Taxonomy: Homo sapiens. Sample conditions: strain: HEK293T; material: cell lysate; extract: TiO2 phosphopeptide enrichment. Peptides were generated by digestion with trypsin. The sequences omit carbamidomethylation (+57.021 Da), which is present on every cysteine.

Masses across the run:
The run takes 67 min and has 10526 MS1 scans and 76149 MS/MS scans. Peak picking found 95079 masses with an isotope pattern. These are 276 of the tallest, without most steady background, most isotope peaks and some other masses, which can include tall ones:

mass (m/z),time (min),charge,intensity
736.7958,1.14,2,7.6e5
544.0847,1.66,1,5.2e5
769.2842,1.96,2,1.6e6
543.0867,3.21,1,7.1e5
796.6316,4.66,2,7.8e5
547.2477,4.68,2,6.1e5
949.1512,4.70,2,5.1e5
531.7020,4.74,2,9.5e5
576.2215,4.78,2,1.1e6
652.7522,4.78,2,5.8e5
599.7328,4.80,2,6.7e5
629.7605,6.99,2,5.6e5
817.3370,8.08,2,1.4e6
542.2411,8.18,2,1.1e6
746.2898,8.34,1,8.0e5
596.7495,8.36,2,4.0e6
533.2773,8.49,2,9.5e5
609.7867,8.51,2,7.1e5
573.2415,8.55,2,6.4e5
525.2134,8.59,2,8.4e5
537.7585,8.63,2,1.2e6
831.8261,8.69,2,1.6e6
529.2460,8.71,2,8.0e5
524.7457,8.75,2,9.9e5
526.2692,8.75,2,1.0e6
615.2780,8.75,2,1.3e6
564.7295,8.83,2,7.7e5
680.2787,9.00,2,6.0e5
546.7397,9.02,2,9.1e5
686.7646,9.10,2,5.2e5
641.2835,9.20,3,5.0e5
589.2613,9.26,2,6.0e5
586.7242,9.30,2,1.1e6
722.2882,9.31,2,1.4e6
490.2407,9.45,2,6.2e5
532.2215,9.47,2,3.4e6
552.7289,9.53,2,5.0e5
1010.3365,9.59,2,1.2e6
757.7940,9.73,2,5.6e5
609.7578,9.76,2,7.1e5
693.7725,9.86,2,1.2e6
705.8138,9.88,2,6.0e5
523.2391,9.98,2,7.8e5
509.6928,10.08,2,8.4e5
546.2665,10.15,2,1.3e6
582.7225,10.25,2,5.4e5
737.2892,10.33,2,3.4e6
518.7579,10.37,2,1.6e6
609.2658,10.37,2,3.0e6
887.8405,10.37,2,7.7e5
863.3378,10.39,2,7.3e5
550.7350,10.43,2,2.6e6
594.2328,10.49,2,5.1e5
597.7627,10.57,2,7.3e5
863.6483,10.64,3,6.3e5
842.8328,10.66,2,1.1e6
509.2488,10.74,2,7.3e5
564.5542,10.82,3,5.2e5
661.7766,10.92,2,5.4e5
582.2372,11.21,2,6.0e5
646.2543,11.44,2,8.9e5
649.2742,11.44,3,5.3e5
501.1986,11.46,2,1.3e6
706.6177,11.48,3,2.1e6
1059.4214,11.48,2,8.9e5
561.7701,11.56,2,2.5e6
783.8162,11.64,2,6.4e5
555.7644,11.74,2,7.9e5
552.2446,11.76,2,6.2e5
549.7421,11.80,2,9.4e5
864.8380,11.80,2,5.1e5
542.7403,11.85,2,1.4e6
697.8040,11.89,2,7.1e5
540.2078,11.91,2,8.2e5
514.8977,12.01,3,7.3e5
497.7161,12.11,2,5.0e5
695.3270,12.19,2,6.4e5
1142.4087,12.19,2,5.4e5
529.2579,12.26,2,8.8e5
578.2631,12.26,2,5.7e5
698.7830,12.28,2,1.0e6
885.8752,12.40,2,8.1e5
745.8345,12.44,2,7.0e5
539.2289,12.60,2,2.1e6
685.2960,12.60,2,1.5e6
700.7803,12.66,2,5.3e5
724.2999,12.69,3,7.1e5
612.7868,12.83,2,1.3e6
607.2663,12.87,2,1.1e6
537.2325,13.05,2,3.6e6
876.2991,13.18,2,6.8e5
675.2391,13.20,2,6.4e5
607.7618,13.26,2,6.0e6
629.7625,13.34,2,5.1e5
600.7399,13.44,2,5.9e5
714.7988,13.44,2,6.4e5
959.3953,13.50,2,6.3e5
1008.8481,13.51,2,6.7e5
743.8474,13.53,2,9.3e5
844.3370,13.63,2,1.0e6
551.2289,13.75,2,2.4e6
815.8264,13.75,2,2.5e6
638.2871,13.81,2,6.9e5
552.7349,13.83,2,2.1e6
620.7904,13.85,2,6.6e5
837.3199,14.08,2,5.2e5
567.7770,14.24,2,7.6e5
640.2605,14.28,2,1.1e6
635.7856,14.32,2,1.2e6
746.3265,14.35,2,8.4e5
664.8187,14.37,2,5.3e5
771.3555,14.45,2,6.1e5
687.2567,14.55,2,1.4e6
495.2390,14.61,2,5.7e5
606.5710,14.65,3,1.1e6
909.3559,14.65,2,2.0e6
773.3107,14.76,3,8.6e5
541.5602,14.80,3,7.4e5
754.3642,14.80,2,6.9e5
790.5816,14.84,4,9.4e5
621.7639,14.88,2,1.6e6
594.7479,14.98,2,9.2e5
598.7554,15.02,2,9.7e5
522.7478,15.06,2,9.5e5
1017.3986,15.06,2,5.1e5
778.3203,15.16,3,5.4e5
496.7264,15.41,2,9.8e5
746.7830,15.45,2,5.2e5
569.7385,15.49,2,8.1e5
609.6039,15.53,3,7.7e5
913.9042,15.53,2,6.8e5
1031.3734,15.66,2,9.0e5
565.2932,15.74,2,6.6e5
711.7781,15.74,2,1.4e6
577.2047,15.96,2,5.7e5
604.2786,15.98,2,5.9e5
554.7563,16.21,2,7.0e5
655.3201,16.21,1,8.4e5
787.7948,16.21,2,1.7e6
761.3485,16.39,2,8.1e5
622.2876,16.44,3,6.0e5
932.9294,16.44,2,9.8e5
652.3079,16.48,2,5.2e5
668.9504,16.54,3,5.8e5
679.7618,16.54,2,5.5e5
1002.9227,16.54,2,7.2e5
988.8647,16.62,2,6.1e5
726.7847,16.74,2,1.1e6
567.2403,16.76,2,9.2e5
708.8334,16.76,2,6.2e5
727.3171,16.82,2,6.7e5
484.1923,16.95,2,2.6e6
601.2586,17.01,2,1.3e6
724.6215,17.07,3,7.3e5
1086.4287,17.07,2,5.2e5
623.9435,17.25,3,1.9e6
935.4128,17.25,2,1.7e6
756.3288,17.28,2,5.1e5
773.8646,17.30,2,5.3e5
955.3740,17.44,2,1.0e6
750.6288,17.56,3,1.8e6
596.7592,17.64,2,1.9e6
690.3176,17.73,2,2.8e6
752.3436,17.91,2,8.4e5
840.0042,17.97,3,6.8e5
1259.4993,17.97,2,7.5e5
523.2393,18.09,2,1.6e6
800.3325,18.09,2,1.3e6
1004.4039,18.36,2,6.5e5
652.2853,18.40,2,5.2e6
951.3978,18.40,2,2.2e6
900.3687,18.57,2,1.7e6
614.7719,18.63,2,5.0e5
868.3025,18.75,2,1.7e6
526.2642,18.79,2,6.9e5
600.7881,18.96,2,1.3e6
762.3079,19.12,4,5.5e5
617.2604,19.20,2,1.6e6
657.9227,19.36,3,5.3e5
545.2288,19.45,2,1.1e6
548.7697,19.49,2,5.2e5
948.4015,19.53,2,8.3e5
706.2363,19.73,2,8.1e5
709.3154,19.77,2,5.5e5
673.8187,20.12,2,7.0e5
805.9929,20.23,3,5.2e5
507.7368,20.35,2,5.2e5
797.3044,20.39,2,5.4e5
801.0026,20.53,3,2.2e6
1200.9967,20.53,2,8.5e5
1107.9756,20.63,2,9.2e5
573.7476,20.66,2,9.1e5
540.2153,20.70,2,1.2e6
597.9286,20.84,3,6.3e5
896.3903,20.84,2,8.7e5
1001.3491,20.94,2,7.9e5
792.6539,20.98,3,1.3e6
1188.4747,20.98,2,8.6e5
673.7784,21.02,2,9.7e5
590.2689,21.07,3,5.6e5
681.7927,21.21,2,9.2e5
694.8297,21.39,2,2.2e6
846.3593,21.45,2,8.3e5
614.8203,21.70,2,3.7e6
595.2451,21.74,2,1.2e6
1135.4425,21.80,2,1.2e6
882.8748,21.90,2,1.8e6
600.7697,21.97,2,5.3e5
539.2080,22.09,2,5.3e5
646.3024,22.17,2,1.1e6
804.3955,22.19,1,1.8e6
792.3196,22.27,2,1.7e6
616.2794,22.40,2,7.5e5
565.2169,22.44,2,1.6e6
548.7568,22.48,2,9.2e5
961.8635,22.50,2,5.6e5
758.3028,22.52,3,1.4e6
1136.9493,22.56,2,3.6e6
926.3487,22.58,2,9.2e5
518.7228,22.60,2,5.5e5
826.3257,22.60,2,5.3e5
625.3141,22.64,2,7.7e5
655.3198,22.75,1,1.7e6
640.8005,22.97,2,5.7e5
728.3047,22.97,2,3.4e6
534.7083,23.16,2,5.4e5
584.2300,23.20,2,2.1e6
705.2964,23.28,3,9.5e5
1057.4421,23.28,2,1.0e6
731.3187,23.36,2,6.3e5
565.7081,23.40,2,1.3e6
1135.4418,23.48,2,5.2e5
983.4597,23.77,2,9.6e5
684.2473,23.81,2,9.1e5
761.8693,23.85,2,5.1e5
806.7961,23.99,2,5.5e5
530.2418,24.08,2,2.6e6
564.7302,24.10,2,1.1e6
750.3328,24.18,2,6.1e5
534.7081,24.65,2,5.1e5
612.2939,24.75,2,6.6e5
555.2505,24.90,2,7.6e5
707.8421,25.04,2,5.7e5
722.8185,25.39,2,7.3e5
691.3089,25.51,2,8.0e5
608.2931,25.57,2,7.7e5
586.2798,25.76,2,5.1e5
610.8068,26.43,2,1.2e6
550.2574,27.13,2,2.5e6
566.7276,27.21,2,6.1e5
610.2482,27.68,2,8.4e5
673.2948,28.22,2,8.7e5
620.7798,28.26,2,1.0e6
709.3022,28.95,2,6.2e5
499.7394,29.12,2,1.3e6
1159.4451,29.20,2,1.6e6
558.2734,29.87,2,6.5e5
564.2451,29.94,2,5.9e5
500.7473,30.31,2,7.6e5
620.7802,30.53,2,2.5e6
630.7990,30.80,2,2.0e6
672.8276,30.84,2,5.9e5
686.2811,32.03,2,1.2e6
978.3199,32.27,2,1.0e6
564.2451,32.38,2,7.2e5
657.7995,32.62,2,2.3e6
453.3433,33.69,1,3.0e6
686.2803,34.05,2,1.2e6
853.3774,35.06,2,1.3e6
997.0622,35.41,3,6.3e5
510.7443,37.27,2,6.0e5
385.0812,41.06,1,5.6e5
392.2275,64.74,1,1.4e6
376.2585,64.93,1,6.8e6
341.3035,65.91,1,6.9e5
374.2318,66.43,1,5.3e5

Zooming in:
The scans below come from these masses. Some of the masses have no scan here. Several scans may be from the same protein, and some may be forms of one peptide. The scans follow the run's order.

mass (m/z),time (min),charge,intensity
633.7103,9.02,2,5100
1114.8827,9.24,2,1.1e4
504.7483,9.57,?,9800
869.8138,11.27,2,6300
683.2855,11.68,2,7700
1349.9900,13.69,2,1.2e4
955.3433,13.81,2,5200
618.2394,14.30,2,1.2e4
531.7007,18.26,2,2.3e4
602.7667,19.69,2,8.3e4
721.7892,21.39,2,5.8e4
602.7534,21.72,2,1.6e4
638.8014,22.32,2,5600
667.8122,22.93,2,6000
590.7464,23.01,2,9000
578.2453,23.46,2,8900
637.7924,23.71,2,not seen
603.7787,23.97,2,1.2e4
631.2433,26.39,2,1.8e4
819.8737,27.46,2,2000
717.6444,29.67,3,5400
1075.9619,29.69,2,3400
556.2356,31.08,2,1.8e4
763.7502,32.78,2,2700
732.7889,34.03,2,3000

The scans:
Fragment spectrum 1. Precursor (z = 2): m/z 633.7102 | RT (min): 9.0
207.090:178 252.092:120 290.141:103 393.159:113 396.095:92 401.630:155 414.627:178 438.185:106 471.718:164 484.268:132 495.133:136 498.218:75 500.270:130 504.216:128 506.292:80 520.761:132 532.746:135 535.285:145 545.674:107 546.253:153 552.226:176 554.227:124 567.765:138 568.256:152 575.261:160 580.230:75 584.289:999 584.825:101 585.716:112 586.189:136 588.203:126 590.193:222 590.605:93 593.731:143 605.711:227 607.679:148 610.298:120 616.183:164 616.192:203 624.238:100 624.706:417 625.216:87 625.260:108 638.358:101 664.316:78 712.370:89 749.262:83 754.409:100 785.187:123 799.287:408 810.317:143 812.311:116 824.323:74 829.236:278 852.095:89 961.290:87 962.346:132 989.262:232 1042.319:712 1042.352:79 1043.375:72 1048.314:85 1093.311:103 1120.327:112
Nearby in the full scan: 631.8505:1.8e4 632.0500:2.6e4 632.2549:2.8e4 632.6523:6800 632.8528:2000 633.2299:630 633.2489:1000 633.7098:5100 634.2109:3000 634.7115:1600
Candidate: SHY(+79.97)SCGGCMK
Est. probability: 98%
Protein: Zinc finger protein 552 (ZNF552, Q9H707)
Assignments:
b2-H2O	207.09
y3	438.19
b8++	495.13
y5	552.23
y9++	590.19
precursor-H2O++	624.71
y7	799.29
b7	829.24
b8	989.26
y8	1042.32

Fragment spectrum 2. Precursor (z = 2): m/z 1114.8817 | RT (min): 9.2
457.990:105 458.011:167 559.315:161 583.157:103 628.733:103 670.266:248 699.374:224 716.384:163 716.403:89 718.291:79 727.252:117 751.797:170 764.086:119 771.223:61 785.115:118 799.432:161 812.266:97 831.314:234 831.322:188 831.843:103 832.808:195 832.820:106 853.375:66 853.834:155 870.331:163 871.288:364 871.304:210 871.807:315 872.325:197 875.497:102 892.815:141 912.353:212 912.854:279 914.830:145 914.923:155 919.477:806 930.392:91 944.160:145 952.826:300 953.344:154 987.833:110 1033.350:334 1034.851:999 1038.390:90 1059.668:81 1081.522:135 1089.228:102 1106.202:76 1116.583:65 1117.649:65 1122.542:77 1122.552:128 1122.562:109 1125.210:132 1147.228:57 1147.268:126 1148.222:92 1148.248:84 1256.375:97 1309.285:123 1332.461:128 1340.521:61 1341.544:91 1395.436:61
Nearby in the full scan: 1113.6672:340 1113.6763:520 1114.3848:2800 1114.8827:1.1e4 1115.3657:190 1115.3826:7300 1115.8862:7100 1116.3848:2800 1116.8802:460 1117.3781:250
Candidate: no peptide assigned

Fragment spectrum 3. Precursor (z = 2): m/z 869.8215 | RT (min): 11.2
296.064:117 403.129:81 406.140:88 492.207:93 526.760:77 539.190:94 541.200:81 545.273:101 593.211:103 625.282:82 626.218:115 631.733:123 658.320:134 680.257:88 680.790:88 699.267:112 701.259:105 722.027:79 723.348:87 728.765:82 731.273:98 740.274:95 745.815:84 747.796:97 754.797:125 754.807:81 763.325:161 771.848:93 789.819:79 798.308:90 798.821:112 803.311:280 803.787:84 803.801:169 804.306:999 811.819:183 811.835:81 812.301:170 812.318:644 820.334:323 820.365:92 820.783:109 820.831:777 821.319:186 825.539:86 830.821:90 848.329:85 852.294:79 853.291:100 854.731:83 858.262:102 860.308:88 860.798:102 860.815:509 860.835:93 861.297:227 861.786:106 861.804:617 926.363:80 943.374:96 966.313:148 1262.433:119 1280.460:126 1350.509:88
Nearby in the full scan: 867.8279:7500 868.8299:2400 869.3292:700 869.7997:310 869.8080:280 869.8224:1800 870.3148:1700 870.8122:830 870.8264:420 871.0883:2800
Candidate: unassigned

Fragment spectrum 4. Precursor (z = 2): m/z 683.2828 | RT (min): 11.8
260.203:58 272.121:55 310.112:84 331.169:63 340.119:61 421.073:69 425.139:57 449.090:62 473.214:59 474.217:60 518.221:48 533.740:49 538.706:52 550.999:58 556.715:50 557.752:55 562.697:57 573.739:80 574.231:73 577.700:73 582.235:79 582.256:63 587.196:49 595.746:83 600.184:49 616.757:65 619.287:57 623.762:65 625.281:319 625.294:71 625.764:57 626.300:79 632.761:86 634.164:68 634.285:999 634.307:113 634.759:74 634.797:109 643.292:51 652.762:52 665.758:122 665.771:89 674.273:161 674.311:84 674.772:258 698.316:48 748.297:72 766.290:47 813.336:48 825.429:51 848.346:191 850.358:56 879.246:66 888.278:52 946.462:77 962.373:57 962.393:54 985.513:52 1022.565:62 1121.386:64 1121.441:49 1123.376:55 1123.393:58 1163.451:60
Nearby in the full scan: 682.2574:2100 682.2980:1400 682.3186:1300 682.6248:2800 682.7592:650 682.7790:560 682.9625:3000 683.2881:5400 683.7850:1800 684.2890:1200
Candidate: TTSNNTY(+79.97)EVEK
Est. probability: 90%
Protein: DNA-directed RNA polymerase III subunit RPC1 (POLR3A, O14802)
Assignments:
b3-H2O	272.12
b5	518.22
y9++	582.24
y10-H2O++	623.76
y10++	632.76
precursor-H3PO4++	634.29
precursor-H2O++	674.27
precursor-NH3++	674.77
y6	848.35
y7	962.39
y9	1163.45

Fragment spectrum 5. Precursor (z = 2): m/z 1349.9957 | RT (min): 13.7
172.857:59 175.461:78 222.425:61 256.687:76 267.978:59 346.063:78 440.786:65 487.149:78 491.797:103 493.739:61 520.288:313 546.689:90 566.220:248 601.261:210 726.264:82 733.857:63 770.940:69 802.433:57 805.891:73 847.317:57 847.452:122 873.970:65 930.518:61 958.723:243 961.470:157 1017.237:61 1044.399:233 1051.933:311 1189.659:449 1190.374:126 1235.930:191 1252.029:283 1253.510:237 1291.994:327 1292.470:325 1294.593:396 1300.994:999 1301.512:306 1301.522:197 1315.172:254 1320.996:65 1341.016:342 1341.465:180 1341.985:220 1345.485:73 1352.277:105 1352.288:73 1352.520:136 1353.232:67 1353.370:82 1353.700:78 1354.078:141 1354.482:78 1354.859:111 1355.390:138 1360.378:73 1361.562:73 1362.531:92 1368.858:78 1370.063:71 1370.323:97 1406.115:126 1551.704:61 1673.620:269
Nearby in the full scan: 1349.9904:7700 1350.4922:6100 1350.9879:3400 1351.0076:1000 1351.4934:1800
Candidate: NNTAAETEDDES(+79.97)DGEDRGGGTS(+79.97)GVR
Est. probability: 20%
Other candidates: NNTAAET(+79.97)EDDESDGEDRGGGTS(+79.97)GVR (10%); NNTAAETEDDESDGEDRGGGT(+79.97)S(+79.97)GVR (10%); NNTAAETEDDES(+79.97)DGEDRGGGT(+79.97)SGVR (5%); other (55%)
Protein: a variant or close relative of Nipped-B-like protein (NIPBL, Q6KC79), if the peptide is right
Assignments for the leading candidate:
b6	601.26
y23++	1235.93
precursor-H3PO4++	1300.99
precursor-NH3++	1341.47

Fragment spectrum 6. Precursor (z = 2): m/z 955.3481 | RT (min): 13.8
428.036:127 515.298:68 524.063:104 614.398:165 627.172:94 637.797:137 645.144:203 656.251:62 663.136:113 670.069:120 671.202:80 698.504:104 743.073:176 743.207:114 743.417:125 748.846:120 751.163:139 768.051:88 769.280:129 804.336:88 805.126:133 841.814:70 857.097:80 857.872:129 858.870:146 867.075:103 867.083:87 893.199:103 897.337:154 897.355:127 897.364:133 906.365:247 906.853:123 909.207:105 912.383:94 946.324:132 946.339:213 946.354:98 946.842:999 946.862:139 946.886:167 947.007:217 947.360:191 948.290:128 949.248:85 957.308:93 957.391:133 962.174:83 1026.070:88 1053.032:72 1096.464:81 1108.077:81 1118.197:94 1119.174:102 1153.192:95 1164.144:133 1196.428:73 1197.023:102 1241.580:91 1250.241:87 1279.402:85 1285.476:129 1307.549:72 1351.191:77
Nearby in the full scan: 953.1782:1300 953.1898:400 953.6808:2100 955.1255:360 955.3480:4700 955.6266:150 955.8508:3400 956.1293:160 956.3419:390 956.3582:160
Candidate: ENESS(+79.97)DS(+79.97)EEEVSRPR
Est. probability: 35%
Other candidates: ENES(+79.97)S(+79.97)DSEEEVSRPR (25%); ENES(+79.97)SDS(+79.97)EEEVSRPR (15%); ENESS(+79.97)DSEEEVS(+79.97)RPR (5%); other (20%)
Protein: Nipped-B-like protein (NIPBL, Q6KC79), if the peptide is right
Assignments for the leading candidate:
y4	515.30
b5	627.17
y6	743.42
y12++	769.28
precursor-H3PO4++	906.37
b7	909.21
precursor-H2O++	946.34
precursor-NH3++	946.84

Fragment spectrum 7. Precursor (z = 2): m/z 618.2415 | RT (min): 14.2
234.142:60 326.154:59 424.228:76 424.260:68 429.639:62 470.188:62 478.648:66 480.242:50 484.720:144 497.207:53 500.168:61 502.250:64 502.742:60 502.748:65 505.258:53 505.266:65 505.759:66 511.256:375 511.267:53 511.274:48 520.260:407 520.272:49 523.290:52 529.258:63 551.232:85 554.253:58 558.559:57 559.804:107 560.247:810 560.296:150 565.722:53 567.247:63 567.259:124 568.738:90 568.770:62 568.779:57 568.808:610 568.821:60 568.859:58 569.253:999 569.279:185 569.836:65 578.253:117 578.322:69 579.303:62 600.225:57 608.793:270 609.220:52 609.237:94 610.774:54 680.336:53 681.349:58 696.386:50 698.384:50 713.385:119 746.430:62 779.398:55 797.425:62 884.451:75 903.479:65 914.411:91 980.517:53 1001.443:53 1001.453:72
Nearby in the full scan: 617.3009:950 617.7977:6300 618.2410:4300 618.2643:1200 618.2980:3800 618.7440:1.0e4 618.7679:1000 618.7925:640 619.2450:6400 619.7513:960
Candidate: HS(+79.97)SSVSLSS(+79.97)GK
Est. probability: 30%
Other candidates: HS(+79.97)SSVSLS(+79.97)SGK (30%); HSS(+79.97)SVSLSS(+79.97)GK (5%); HSS(+79.97)SVSLS(+79.97)SGK (5%); other (30%)
Protein: SLAIN motif-containing protein 1 (SLAIN1, Q8ND83), if the peptide is right
Assignments for the leading candidate:
y6-H3PO4	560.30
b6-H3PO4	567.25
precursor-H3PO4++	569.25
precursor-H2O++	609.24
b7-H3PO4	680.34

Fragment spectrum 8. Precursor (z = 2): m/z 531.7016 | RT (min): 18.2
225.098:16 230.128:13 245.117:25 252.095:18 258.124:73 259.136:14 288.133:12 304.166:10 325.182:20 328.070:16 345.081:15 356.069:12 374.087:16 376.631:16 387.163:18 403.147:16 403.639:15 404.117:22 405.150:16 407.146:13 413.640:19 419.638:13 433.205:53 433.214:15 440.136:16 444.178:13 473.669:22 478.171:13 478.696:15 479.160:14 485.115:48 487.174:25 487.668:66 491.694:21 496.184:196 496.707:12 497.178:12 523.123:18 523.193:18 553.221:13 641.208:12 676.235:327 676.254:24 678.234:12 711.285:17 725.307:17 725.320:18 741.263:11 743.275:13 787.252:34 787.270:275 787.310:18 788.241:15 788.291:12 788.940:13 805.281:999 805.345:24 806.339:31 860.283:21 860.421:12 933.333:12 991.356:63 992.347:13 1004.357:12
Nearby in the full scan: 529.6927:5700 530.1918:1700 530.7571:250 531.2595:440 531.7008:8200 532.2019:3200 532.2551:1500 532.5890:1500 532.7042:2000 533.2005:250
Candidate: AWEY(+79.97)EER
Est. probability: 99%
Protein: Nipped-B-like protein (NIPBL, Q6KC79)
Assignments:
a2	230.13
b2	258.12
y2	304.17
b3	387.16
y5++	403.15
y3	433.21
y6-H2O++	487.17
y6-NH3++	487.67
y6++	496.18
precursor-NH3++	523.19
y4	676.24
y5-H2O	787.27
y5-NH3	788.24
y5	805.28
y6	991.36

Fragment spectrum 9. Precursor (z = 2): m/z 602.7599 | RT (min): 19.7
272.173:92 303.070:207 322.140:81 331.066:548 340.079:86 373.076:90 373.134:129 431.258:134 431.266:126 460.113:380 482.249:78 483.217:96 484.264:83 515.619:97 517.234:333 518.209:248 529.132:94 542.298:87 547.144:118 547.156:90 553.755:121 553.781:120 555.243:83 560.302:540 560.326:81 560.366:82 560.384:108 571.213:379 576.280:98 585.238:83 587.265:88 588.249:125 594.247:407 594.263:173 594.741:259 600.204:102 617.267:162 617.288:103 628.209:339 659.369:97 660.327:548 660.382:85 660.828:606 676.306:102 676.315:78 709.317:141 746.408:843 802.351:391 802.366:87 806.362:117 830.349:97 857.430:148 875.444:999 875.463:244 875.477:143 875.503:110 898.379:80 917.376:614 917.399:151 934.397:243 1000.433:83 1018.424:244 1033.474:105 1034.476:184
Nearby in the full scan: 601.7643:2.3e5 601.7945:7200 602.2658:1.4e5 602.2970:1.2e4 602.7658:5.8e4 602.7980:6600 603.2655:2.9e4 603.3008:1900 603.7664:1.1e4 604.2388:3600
Candidate: WTDGQVY(+79.97)GAK
Est. probability: 99%
Protein: Lysine-specific demethylase 4A (KDM4A, O75164)
Assignments:
y4	518.21
b5-NH3	571.21
b5	588.25
precursor-NH3++	594.25
y5	617.27
y7	802.35
y8	917.38
y9	1018.42

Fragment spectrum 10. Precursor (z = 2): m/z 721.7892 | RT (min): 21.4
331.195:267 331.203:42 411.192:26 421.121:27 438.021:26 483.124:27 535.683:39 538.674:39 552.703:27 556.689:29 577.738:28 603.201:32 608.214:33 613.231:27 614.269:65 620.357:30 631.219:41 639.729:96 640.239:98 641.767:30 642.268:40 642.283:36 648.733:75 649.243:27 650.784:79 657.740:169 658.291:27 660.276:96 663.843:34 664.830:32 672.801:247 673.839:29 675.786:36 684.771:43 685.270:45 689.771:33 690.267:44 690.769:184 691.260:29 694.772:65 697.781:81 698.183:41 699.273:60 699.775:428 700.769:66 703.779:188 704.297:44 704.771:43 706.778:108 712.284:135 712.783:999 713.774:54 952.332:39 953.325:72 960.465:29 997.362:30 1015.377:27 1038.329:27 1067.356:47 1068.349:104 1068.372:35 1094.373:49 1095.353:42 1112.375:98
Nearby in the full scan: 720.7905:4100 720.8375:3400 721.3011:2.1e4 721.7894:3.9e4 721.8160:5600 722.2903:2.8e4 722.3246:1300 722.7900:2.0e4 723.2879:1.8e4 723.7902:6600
Candidate: AAMY(+79.97)DIISS(+79.97)PSK
Est. probability: 35%
Other candidates: AAMY(+79.97)DIIS(+79.97)SPSK (20%); AAMYDIIS(+79.97)S(+79.97)PSK (5%); other (40%)
Protein: Nipped-B-like protein (NIPBL, Q6KC79), if the peptide is right
Assignments for the leading candidate:
y3	331.20
precursor-H3PO4++	672.80
precursor-H2O++	712.78
b9-H2O	1094.37
b9	1112.38

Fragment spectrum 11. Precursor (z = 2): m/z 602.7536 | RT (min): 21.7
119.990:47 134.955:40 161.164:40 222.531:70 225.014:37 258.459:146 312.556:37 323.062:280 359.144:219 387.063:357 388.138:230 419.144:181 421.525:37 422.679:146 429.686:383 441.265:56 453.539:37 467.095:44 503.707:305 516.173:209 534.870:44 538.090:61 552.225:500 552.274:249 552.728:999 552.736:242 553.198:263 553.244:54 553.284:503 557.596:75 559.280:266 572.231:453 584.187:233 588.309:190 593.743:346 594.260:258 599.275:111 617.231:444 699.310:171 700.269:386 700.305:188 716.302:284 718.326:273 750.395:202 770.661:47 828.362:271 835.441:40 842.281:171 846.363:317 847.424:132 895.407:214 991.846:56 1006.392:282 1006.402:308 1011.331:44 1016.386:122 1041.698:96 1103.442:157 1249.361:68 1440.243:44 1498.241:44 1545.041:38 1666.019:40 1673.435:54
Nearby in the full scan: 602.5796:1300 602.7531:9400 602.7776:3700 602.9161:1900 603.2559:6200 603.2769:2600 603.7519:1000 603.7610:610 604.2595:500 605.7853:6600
Candidate: TPCEEVY(+79.97)VK
Est. probability: 99%
Protein: Filamin-C (FLNC, Q14315)
Assignments:
b3	359.14
y7++	503.71
y8++	552.23
precursor-H2O++	593.74
b5	617.23
y5-H2O	699.31
y5-NH3	700.31
b6	716.30
y6-H2O	828.36
y6	846.36
y7	1006.39
y8	1103.44

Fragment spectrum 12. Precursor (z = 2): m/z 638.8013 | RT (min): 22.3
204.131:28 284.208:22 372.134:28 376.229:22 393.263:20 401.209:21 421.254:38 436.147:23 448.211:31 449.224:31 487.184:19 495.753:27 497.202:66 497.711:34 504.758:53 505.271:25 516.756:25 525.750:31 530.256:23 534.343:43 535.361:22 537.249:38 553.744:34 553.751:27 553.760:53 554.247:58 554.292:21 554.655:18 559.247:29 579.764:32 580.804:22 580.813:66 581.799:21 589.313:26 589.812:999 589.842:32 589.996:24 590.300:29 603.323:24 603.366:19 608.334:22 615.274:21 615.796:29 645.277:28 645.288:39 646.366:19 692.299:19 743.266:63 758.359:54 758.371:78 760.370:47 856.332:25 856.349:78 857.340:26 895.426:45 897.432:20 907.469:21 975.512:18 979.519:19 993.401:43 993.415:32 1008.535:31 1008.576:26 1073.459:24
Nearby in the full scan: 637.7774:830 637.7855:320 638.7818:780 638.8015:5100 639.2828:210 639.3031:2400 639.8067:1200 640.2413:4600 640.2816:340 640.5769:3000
Candidate: AVIHIDEQS(+79.97)GK
Est. probability: 99%
Protein: DNA-directed RNA polymerase III subunit RPC1 (POLR3A, O14802)
Assignments:
y2	204.13
y6++	372.13
a4	393.26
y4-H3PO4	401.21
b4	421.25
y8-H3PO4++	448.21
y8++	497.20
y9-H3PO4++	504.76
b10-H3PO4++	516.76
y5-H3PO4	530.26
b5	534.34
y9++	553.75
y10-H3PO4++	554.29
precursor-H3PO4++	589.81
y6-H3PO4	645.29
y6	743.27
y7-H3PO4	758.37
y7	856.35
y8-H3PO4	895.43
y8	993.40
b9	1073.46

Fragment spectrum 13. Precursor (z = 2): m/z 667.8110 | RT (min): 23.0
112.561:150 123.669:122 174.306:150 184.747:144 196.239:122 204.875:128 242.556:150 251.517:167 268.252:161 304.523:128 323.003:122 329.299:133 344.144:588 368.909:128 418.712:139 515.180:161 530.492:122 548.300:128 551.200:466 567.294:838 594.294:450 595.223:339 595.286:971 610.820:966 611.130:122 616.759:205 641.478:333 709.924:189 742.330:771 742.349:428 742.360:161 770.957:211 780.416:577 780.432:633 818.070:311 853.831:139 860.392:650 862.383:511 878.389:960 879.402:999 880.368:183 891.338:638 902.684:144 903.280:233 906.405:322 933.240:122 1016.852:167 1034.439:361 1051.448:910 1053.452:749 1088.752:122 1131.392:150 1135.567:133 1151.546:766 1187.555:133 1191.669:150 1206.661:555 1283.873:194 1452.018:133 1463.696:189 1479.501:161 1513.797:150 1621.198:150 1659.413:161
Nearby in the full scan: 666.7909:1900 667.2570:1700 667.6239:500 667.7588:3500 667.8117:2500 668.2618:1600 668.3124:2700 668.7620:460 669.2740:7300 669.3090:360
Candidate: LDDLHTLY(+79.97)HK
Est. probability: 85%
Other candidates: other (15%)
Protein: Golgi-associated PDZ and coiled-coil motif-containing protein (GOPC, Q9HD26)
Assignments:
b3	344.14
b5	594.29
y6-H2O	860.39
y6	878.39
b8	1051.45

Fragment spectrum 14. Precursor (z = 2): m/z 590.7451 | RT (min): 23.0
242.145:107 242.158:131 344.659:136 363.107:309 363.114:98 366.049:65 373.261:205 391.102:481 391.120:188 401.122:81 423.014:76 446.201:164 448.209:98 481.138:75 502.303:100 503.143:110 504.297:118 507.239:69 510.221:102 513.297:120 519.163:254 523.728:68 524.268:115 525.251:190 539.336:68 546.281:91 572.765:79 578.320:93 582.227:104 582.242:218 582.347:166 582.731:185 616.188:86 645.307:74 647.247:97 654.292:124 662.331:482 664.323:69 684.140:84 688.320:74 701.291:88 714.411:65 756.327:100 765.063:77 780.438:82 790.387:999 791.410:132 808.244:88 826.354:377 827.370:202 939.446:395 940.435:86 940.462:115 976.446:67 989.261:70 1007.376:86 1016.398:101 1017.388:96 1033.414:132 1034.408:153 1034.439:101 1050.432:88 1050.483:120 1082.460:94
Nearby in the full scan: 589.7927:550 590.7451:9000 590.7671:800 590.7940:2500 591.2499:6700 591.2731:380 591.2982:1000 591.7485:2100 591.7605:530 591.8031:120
Candidate: FY(+79.97)QCEVVR
Est. probability: 99%
Protein: Lysine-specific demethylase 4A (KDM4A, O75164)
Assignments:
a2	363.11
y3	373.26
b2	391.10
y4	502.30
b3	519.16
precursor-NH3++	582.23
y5-NH3	645.31
y5	662.33
y6	790.39
b5	808.24
y7-NH3	1016.40
y7	1033.41

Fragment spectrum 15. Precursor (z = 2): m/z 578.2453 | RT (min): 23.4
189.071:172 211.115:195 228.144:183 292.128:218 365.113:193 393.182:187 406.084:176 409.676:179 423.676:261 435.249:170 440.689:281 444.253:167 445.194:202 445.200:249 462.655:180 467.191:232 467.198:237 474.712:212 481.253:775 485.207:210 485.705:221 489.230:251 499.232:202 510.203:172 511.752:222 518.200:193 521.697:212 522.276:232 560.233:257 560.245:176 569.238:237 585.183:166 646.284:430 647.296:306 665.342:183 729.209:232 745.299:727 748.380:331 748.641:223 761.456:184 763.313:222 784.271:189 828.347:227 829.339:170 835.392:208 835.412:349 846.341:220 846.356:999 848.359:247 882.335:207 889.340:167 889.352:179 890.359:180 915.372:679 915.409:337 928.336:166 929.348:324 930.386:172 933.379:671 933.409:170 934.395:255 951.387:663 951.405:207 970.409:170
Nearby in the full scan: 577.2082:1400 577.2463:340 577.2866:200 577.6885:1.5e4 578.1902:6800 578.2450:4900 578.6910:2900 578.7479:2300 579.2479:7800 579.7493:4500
Candidate: ARPSS(+79.97)PSTSW
Est. probability: 80%
Other candidates: ARPS(+79.97)SPSTSW (15%)
Protein: MAP7 domain-containing protein 1 (MAP7D1, Q3KQU3)
Assignments for the leading candidate:
b2-NH3	211.12
b2	228.14
y2	292.13
b8-H2O++	423.68
b9-H2O++	467.20
b5-H3PO4	481.25
precursor-H2O++	569.24
y6-H3PO4	646.28
b7-H3PO4	665.34
b7-H2O	745.30
b7	763.31
b8-H2O	846.36
y8	928.34
b9-H2O	933.38
b9	951.39

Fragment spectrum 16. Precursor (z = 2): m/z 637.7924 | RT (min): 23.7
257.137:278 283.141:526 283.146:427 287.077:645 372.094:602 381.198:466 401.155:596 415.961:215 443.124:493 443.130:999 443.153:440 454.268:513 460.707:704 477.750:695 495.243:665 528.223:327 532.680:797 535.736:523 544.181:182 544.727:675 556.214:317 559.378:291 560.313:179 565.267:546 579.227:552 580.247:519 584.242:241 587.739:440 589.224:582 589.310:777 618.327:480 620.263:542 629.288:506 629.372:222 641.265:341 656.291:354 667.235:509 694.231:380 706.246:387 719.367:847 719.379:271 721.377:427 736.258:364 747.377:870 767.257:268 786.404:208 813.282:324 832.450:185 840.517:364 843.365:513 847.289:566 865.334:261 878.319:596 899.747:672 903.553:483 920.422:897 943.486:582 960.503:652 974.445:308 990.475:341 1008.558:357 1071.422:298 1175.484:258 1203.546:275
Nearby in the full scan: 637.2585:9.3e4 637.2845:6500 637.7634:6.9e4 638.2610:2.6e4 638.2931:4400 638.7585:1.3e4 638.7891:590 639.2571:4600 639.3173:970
Candidate: AY(+79.97)GALTENVTR
Est. probability: 99%
Protein: Mitogen-activated protein kinase kinase kinase 2 (MAP3K2, Q9Y2U5)
Assignments:
a2	287.08
b3	372.09
b4	443.13
a5	528.22
b5	556.21
y5	618.33
y6	719.37
y7	832.45
y9-NH3	943.49
y9	960.50
y10	1203.55

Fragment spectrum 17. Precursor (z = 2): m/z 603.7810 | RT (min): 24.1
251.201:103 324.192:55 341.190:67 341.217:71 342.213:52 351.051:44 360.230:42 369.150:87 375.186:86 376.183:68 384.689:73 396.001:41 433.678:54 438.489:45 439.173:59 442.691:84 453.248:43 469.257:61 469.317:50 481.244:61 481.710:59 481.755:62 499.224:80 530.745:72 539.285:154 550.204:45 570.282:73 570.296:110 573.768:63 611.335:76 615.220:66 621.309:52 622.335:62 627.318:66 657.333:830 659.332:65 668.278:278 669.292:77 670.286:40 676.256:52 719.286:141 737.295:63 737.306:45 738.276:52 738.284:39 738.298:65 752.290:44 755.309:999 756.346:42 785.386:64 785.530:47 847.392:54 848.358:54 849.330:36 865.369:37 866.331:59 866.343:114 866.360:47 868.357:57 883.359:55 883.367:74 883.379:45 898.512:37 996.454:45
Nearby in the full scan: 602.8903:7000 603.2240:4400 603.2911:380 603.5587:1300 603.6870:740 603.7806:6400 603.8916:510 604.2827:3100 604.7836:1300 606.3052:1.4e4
Candidate: (-17.03)-QVLQSTQS(+79.97)PR
Est. probability: 99%
Protein: PALM2-AKAP2 fusion protein (PALM2AKAP2, Q9Y2D5)
Assignments:
b3	324.19
y3-H3PO4	341.19
internal-VLQ	341.22
y6-H2O++	369.15
y7-NH3++	433.68
y3	439.17
y4-H3PO4	469.26
b5	539.29
y4-NH3	550.20
y5-H3PO4	570.30
y6-H3PO4	657.33
y5	668.28
y6-H2O	737.30
y6-NH3	738.28
y6	755.31
y7-H3PO4	785.39
y7-H2O	865.37
y7-NH3	866.34
y7	883.37
y8	996.45

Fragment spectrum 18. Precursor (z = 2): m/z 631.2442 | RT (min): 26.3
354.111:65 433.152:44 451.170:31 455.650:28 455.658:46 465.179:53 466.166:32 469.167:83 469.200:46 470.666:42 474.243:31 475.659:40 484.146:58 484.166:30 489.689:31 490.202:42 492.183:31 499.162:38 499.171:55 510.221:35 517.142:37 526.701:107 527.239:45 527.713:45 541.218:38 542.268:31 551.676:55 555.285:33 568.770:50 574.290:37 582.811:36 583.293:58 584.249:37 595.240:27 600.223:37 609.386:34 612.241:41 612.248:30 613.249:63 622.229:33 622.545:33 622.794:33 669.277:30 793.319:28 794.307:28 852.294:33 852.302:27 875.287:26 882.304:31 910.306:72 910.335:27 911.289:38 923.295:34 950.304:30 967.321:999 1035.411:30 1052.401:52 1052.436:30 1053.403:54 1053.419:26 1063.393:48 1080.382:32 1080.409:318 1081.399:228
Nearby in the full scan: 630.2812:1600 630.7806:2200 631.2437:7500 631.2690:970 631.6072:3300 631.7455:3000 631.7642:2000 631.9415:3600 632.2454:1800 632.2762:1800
Candidate: DSHEPTY(+79.97)GIY
Est. probability: 85%
Other candidates: other (15%)
Protein: Large ribosomal subunit protein mL38 (MRPL38, Q96DV4)
Assignments:
b7++	455.65
b4	469.17
b8++	484.17
internal-PTY(+79.97)G	499.16
internal-PTY(+79.97)GI	612.24
precursor-H2O++	622.23
y6	793.32
a7	882.30
b7	910.31
b8	967.32
b9	1080.41

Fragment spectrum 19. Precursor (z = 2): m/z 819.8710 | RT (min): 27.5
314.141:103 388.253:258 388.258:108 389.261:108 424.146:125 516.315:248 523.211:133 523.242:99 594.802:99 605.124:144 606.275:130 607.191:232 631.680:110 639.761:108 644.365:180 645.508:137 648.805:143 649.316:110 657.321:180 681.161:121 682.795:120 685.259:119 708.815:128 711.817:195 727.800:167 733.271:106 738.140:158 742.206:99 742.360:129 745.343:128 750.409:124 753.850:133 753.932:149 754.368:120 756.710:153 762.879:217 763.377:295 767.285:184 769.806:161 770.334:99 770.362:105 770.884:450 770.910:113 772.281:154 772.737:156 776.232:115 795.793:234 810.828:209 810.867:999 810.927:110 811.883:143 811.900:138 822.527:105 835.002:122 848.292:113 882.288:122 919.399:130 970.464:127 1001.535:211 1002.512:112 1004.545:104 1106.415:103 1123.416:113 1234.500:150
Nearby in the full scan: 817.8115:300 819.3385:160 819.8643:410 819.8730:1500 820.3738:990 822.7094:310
Candidate: QVS(+79.97)GGEDEIQQLQK
Est. probability: 90%
Protein: Nipped-B-like protein (NIPBL, Q6KC79)
Assignments:
y3	388.25
y4	516.32
y5	644.37
y12-H3PO4++	657.32
precursor-H3PO4++	770.88
precursor-H2O++	810.87
b8	882.29
y8	1001.54
b10-NH3	1106.42
b10	1123.42

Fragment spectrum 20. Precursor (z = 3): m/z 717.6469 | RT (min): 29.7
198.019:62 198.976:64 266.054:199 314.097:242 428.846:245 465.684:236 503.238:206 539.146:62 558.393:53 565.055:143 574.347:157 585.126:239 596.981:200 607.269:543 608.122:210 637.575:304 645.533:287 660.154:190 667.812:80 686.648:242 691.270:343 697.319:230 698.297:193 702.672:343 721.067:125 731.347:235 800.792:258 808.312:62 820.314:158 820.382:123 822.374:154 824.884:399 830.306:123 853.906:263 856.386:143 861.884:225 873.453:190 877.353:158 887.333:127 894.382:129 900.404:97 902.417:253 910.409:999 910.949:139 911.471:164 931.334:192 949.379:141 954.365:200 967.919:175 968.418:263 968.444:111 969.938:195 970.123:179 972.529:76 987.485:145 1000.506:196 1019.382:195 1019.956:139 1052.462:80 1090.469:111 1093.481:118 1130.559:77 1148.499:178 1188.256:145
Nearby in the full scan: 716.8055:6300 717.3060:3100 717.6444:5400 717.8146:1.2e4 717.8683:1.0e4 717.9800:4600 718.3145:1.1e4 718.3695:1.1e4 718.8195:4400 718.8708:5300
Candidate: DTDPDSKPFSLQETY(+79.97)EAK
Est. probability: 90%
Protein: Septin-11 (SEPTIN11, Q9NVA2) (or a close relative)
Assignments:
b3-H2O	314.10
y7-H2O++	465.68
y5	691.27
y6	820.31
y14++	861.88
y15++	910.41
y16++	967.92
y16++ iso1	968.42
b10	1090.47

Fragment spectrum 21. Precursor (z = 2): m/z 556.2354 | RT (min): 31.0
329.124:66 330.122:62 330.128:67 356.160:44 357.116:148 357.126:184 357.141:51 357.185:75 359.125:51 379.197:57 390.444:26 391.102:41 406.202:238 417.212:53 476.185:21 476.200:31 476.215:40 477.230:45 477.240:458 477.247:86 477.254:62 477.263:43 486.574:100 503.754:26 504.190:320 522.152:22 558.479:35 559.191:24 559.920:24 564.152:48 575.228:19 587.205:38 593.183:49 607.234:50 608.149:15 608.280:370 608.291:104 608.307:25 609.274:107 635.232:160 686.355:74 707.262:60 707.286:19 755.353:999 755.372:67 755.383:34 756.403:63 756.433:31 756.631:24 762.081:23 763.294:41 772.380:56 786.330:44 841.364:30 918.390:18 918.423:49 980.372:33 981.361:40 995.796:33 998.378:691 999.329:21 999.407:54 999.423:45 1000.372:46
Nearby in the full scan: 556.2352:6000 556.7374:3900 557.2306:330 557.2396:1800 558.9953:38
Candidate: IY(+79.97)FMAGSSR
Est. probability: 99%
Protein: Endoplasmin (HSP90B1, P14625)
Assignments:
a2	329.12
b2	357.13
y4	406.20
a3	476.20
y5	477.24
b3	504.19
internal-Y(+79.97)FMA	593.18
a4	607.23
y6	608.28
b4	635.23
y7	755.35
b6	763.29
y8-H2O	980.37
y8-NH3	981.36
y8	998.38

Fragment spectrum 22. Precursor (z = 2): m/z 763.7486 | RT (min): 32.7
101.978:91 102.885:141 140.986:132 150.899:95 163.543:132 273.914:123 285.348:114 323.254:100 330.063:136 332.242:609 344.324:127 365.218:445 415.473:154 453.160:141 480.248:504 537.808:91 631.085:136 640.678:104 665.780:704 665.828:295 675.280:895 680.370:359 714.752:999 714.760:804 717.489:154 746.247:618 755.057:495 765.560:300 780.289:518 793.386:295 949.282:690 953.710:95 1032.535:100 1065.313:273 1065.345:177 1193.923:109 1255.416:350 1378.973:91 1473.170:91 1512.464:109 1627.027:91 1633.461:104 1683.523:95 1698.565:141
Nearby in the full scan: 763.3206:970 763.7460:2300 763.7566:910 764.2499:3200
Candidate: (-17.03)-QHS(+79.97)S(+79.97)DSFDDAFK
Est. probability: 45%
Other candidates: (-17.03)-QHS(+79.97)SDS(+79.97)FDDAFK (10%); (-17.03)-QHSS(+79.97)DS(+79.97)FDDAFK (5%); other (40%)
Protein: Cap-specific mRNA (nucleoside-2'-O-)-methyltransferase 1 (CMTR1, Q8N1G2), if the peptide is right
Assignments for the leading candidate:
y3	365.22
y4	480.25
precursor-H3PO4++	714.76
b8-H3PO4	949.28

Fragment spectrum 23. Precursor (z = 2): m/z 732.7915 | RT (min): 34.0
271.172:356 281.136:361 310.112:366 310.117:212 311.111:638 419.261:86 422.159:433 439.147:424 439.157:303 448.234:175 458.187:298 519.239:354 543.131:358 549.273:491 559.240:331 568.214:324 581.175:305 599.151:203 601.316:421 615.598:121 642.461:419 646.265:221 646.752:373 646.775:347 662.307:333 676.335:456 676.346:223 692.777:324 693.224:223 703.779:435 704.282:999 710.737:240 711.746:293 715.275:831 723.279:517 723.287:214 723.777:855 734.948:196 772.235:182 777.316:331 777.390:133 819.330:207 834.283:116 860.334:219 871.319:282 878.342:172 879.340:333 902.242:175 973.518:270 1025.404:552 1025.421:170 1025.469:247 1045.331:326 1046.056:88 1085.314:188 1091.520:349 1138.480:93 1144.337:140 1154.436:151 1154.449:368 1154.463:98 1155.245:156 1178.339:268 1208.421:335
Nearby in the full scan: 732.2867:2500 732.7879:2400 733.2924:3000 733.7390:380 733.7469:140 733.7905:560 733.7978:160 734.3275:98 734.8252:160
Candidate: GDHEFTDY(+79.97)MIR at M+1
Est. probability: 75%
Other candidates: other (25%)
Protein: Cap-specific mRNA (nucleoside-2'-O-)-methyltransferase 1 (CMTR1, Q8N1G2), if the peptide is right
Assignments:
b3	310.12
b4	439.16
b5-H2O	568.21
y9++	646.27
y10++	703.78
y10++ iso1	704.28
precursor-H2O++	723.28
precursor-NH3++	723.78
y6-H2O	860.33
y6	878.34
y6 iso1	879.34
y7	1025.42
b8	1045.33
y8	1154.46

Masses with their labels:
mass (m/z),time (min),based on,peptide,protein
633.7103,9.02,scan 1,SHY(+79.97)SCGGCMK,ZNF552
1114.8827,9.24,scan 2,unknown,-
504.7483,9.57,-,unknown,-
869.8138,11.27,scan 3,unknown,-
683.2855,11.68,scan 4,TTSNNTY(+79.97)EVEK,POLR3A
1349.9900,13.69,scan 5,NNTAAETEDDES(+79.97)DGEDRGGGTS(+79.97)GVR (only a guess),"a variant or close relative of NIPBL, if the peptide is right"
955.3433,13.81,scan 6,ENESS(+79.97)DS(+79.97)EEEVSRPR (only a guess),"NIPBL, if the peptide is right"
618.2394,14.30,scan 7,HS(+79.97)SSVSLSS(+79.97)GK (only a guess),"SLAIN1, if the peptide is right"
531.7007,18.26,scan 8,AWEY(+79.97)EER,NIPBL
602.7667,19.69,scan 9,WTDGQVY(+79.97)GAK,KDM4A
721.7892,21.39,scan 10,AAMY(+79.97)DIISS(+79.97)PSK (only a guess),"NIPBL, if the peptide is right"
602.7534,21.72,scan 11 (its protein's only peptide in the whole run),TPCEEVY(+79.97)VK,FLNC (rests on one peptide)
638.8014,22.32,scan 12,AVIHIDEQS(+79.97)GK,POLR3A
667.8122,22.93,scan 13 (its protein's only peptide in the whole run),LDDLHTLY(+79.97)HK,GOPC (rests on one peptide)
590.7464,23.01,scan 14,FY(+79.97)QCEVVR,KDM4A
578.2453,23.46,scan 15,ARPSS(+79.97)PSTSW (site uncertain),MAP7D1
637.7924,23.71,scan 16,AY(+79.97)GALTENVTR,MAP3K2
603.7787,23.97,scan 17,(-17.03)-QVLQSTQS(+79.97)PR,PALM2AKAP2
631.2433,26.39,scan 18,DSHEPTY(+79.97)GIY,MRPL38
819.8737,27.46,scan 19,QVS(+79.97)GGEDEIQQLQK,NIPBL
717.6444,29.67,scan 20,DTDPDSKPFSLQETY(+79.97)EAK,SEPTIN11 (or a close relative)
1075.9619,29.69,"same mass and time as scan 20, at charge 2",DTDPDSKPFSLQETY(+79.97)EAK,SEPTIN11 (or a close relative)
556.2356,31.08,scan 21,IY(+79.97)FMAGSSR,HSP90B1
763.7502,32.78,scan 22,(-17.03)-QHS(+79.97)S(+79.97)DSFDDAFK (only a guess),"CMTR1, if the peptide is right"
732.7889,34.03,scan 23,GDHEFTDY(+79.97)MIR at M+1 (uncertain),"CMTR1, if the peptide is right"

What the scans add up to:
- Scans 4 and 12: 2 peptides of DNA-directed RNA polymerase III subunit RPC1 (POLR3A, O14802). These scans cover residues 1210-1220 and 1246-1256 of its 1390 residues.
- Scans 8 and 19: 2 peptides of Nipped-B-like protein (NIPBL, Q6KC79). These scans cover residues 1114-1120 and 1640-1653 of its 2804 residues. Scans 5, 6 and 10 may belong here too.
- Scans 9 and 14: 2 peptides of Lysine-specific demethylase 4A (KDM4A, O75164). These scans cover residues 914-921 and 967-976 of its 1064 residues.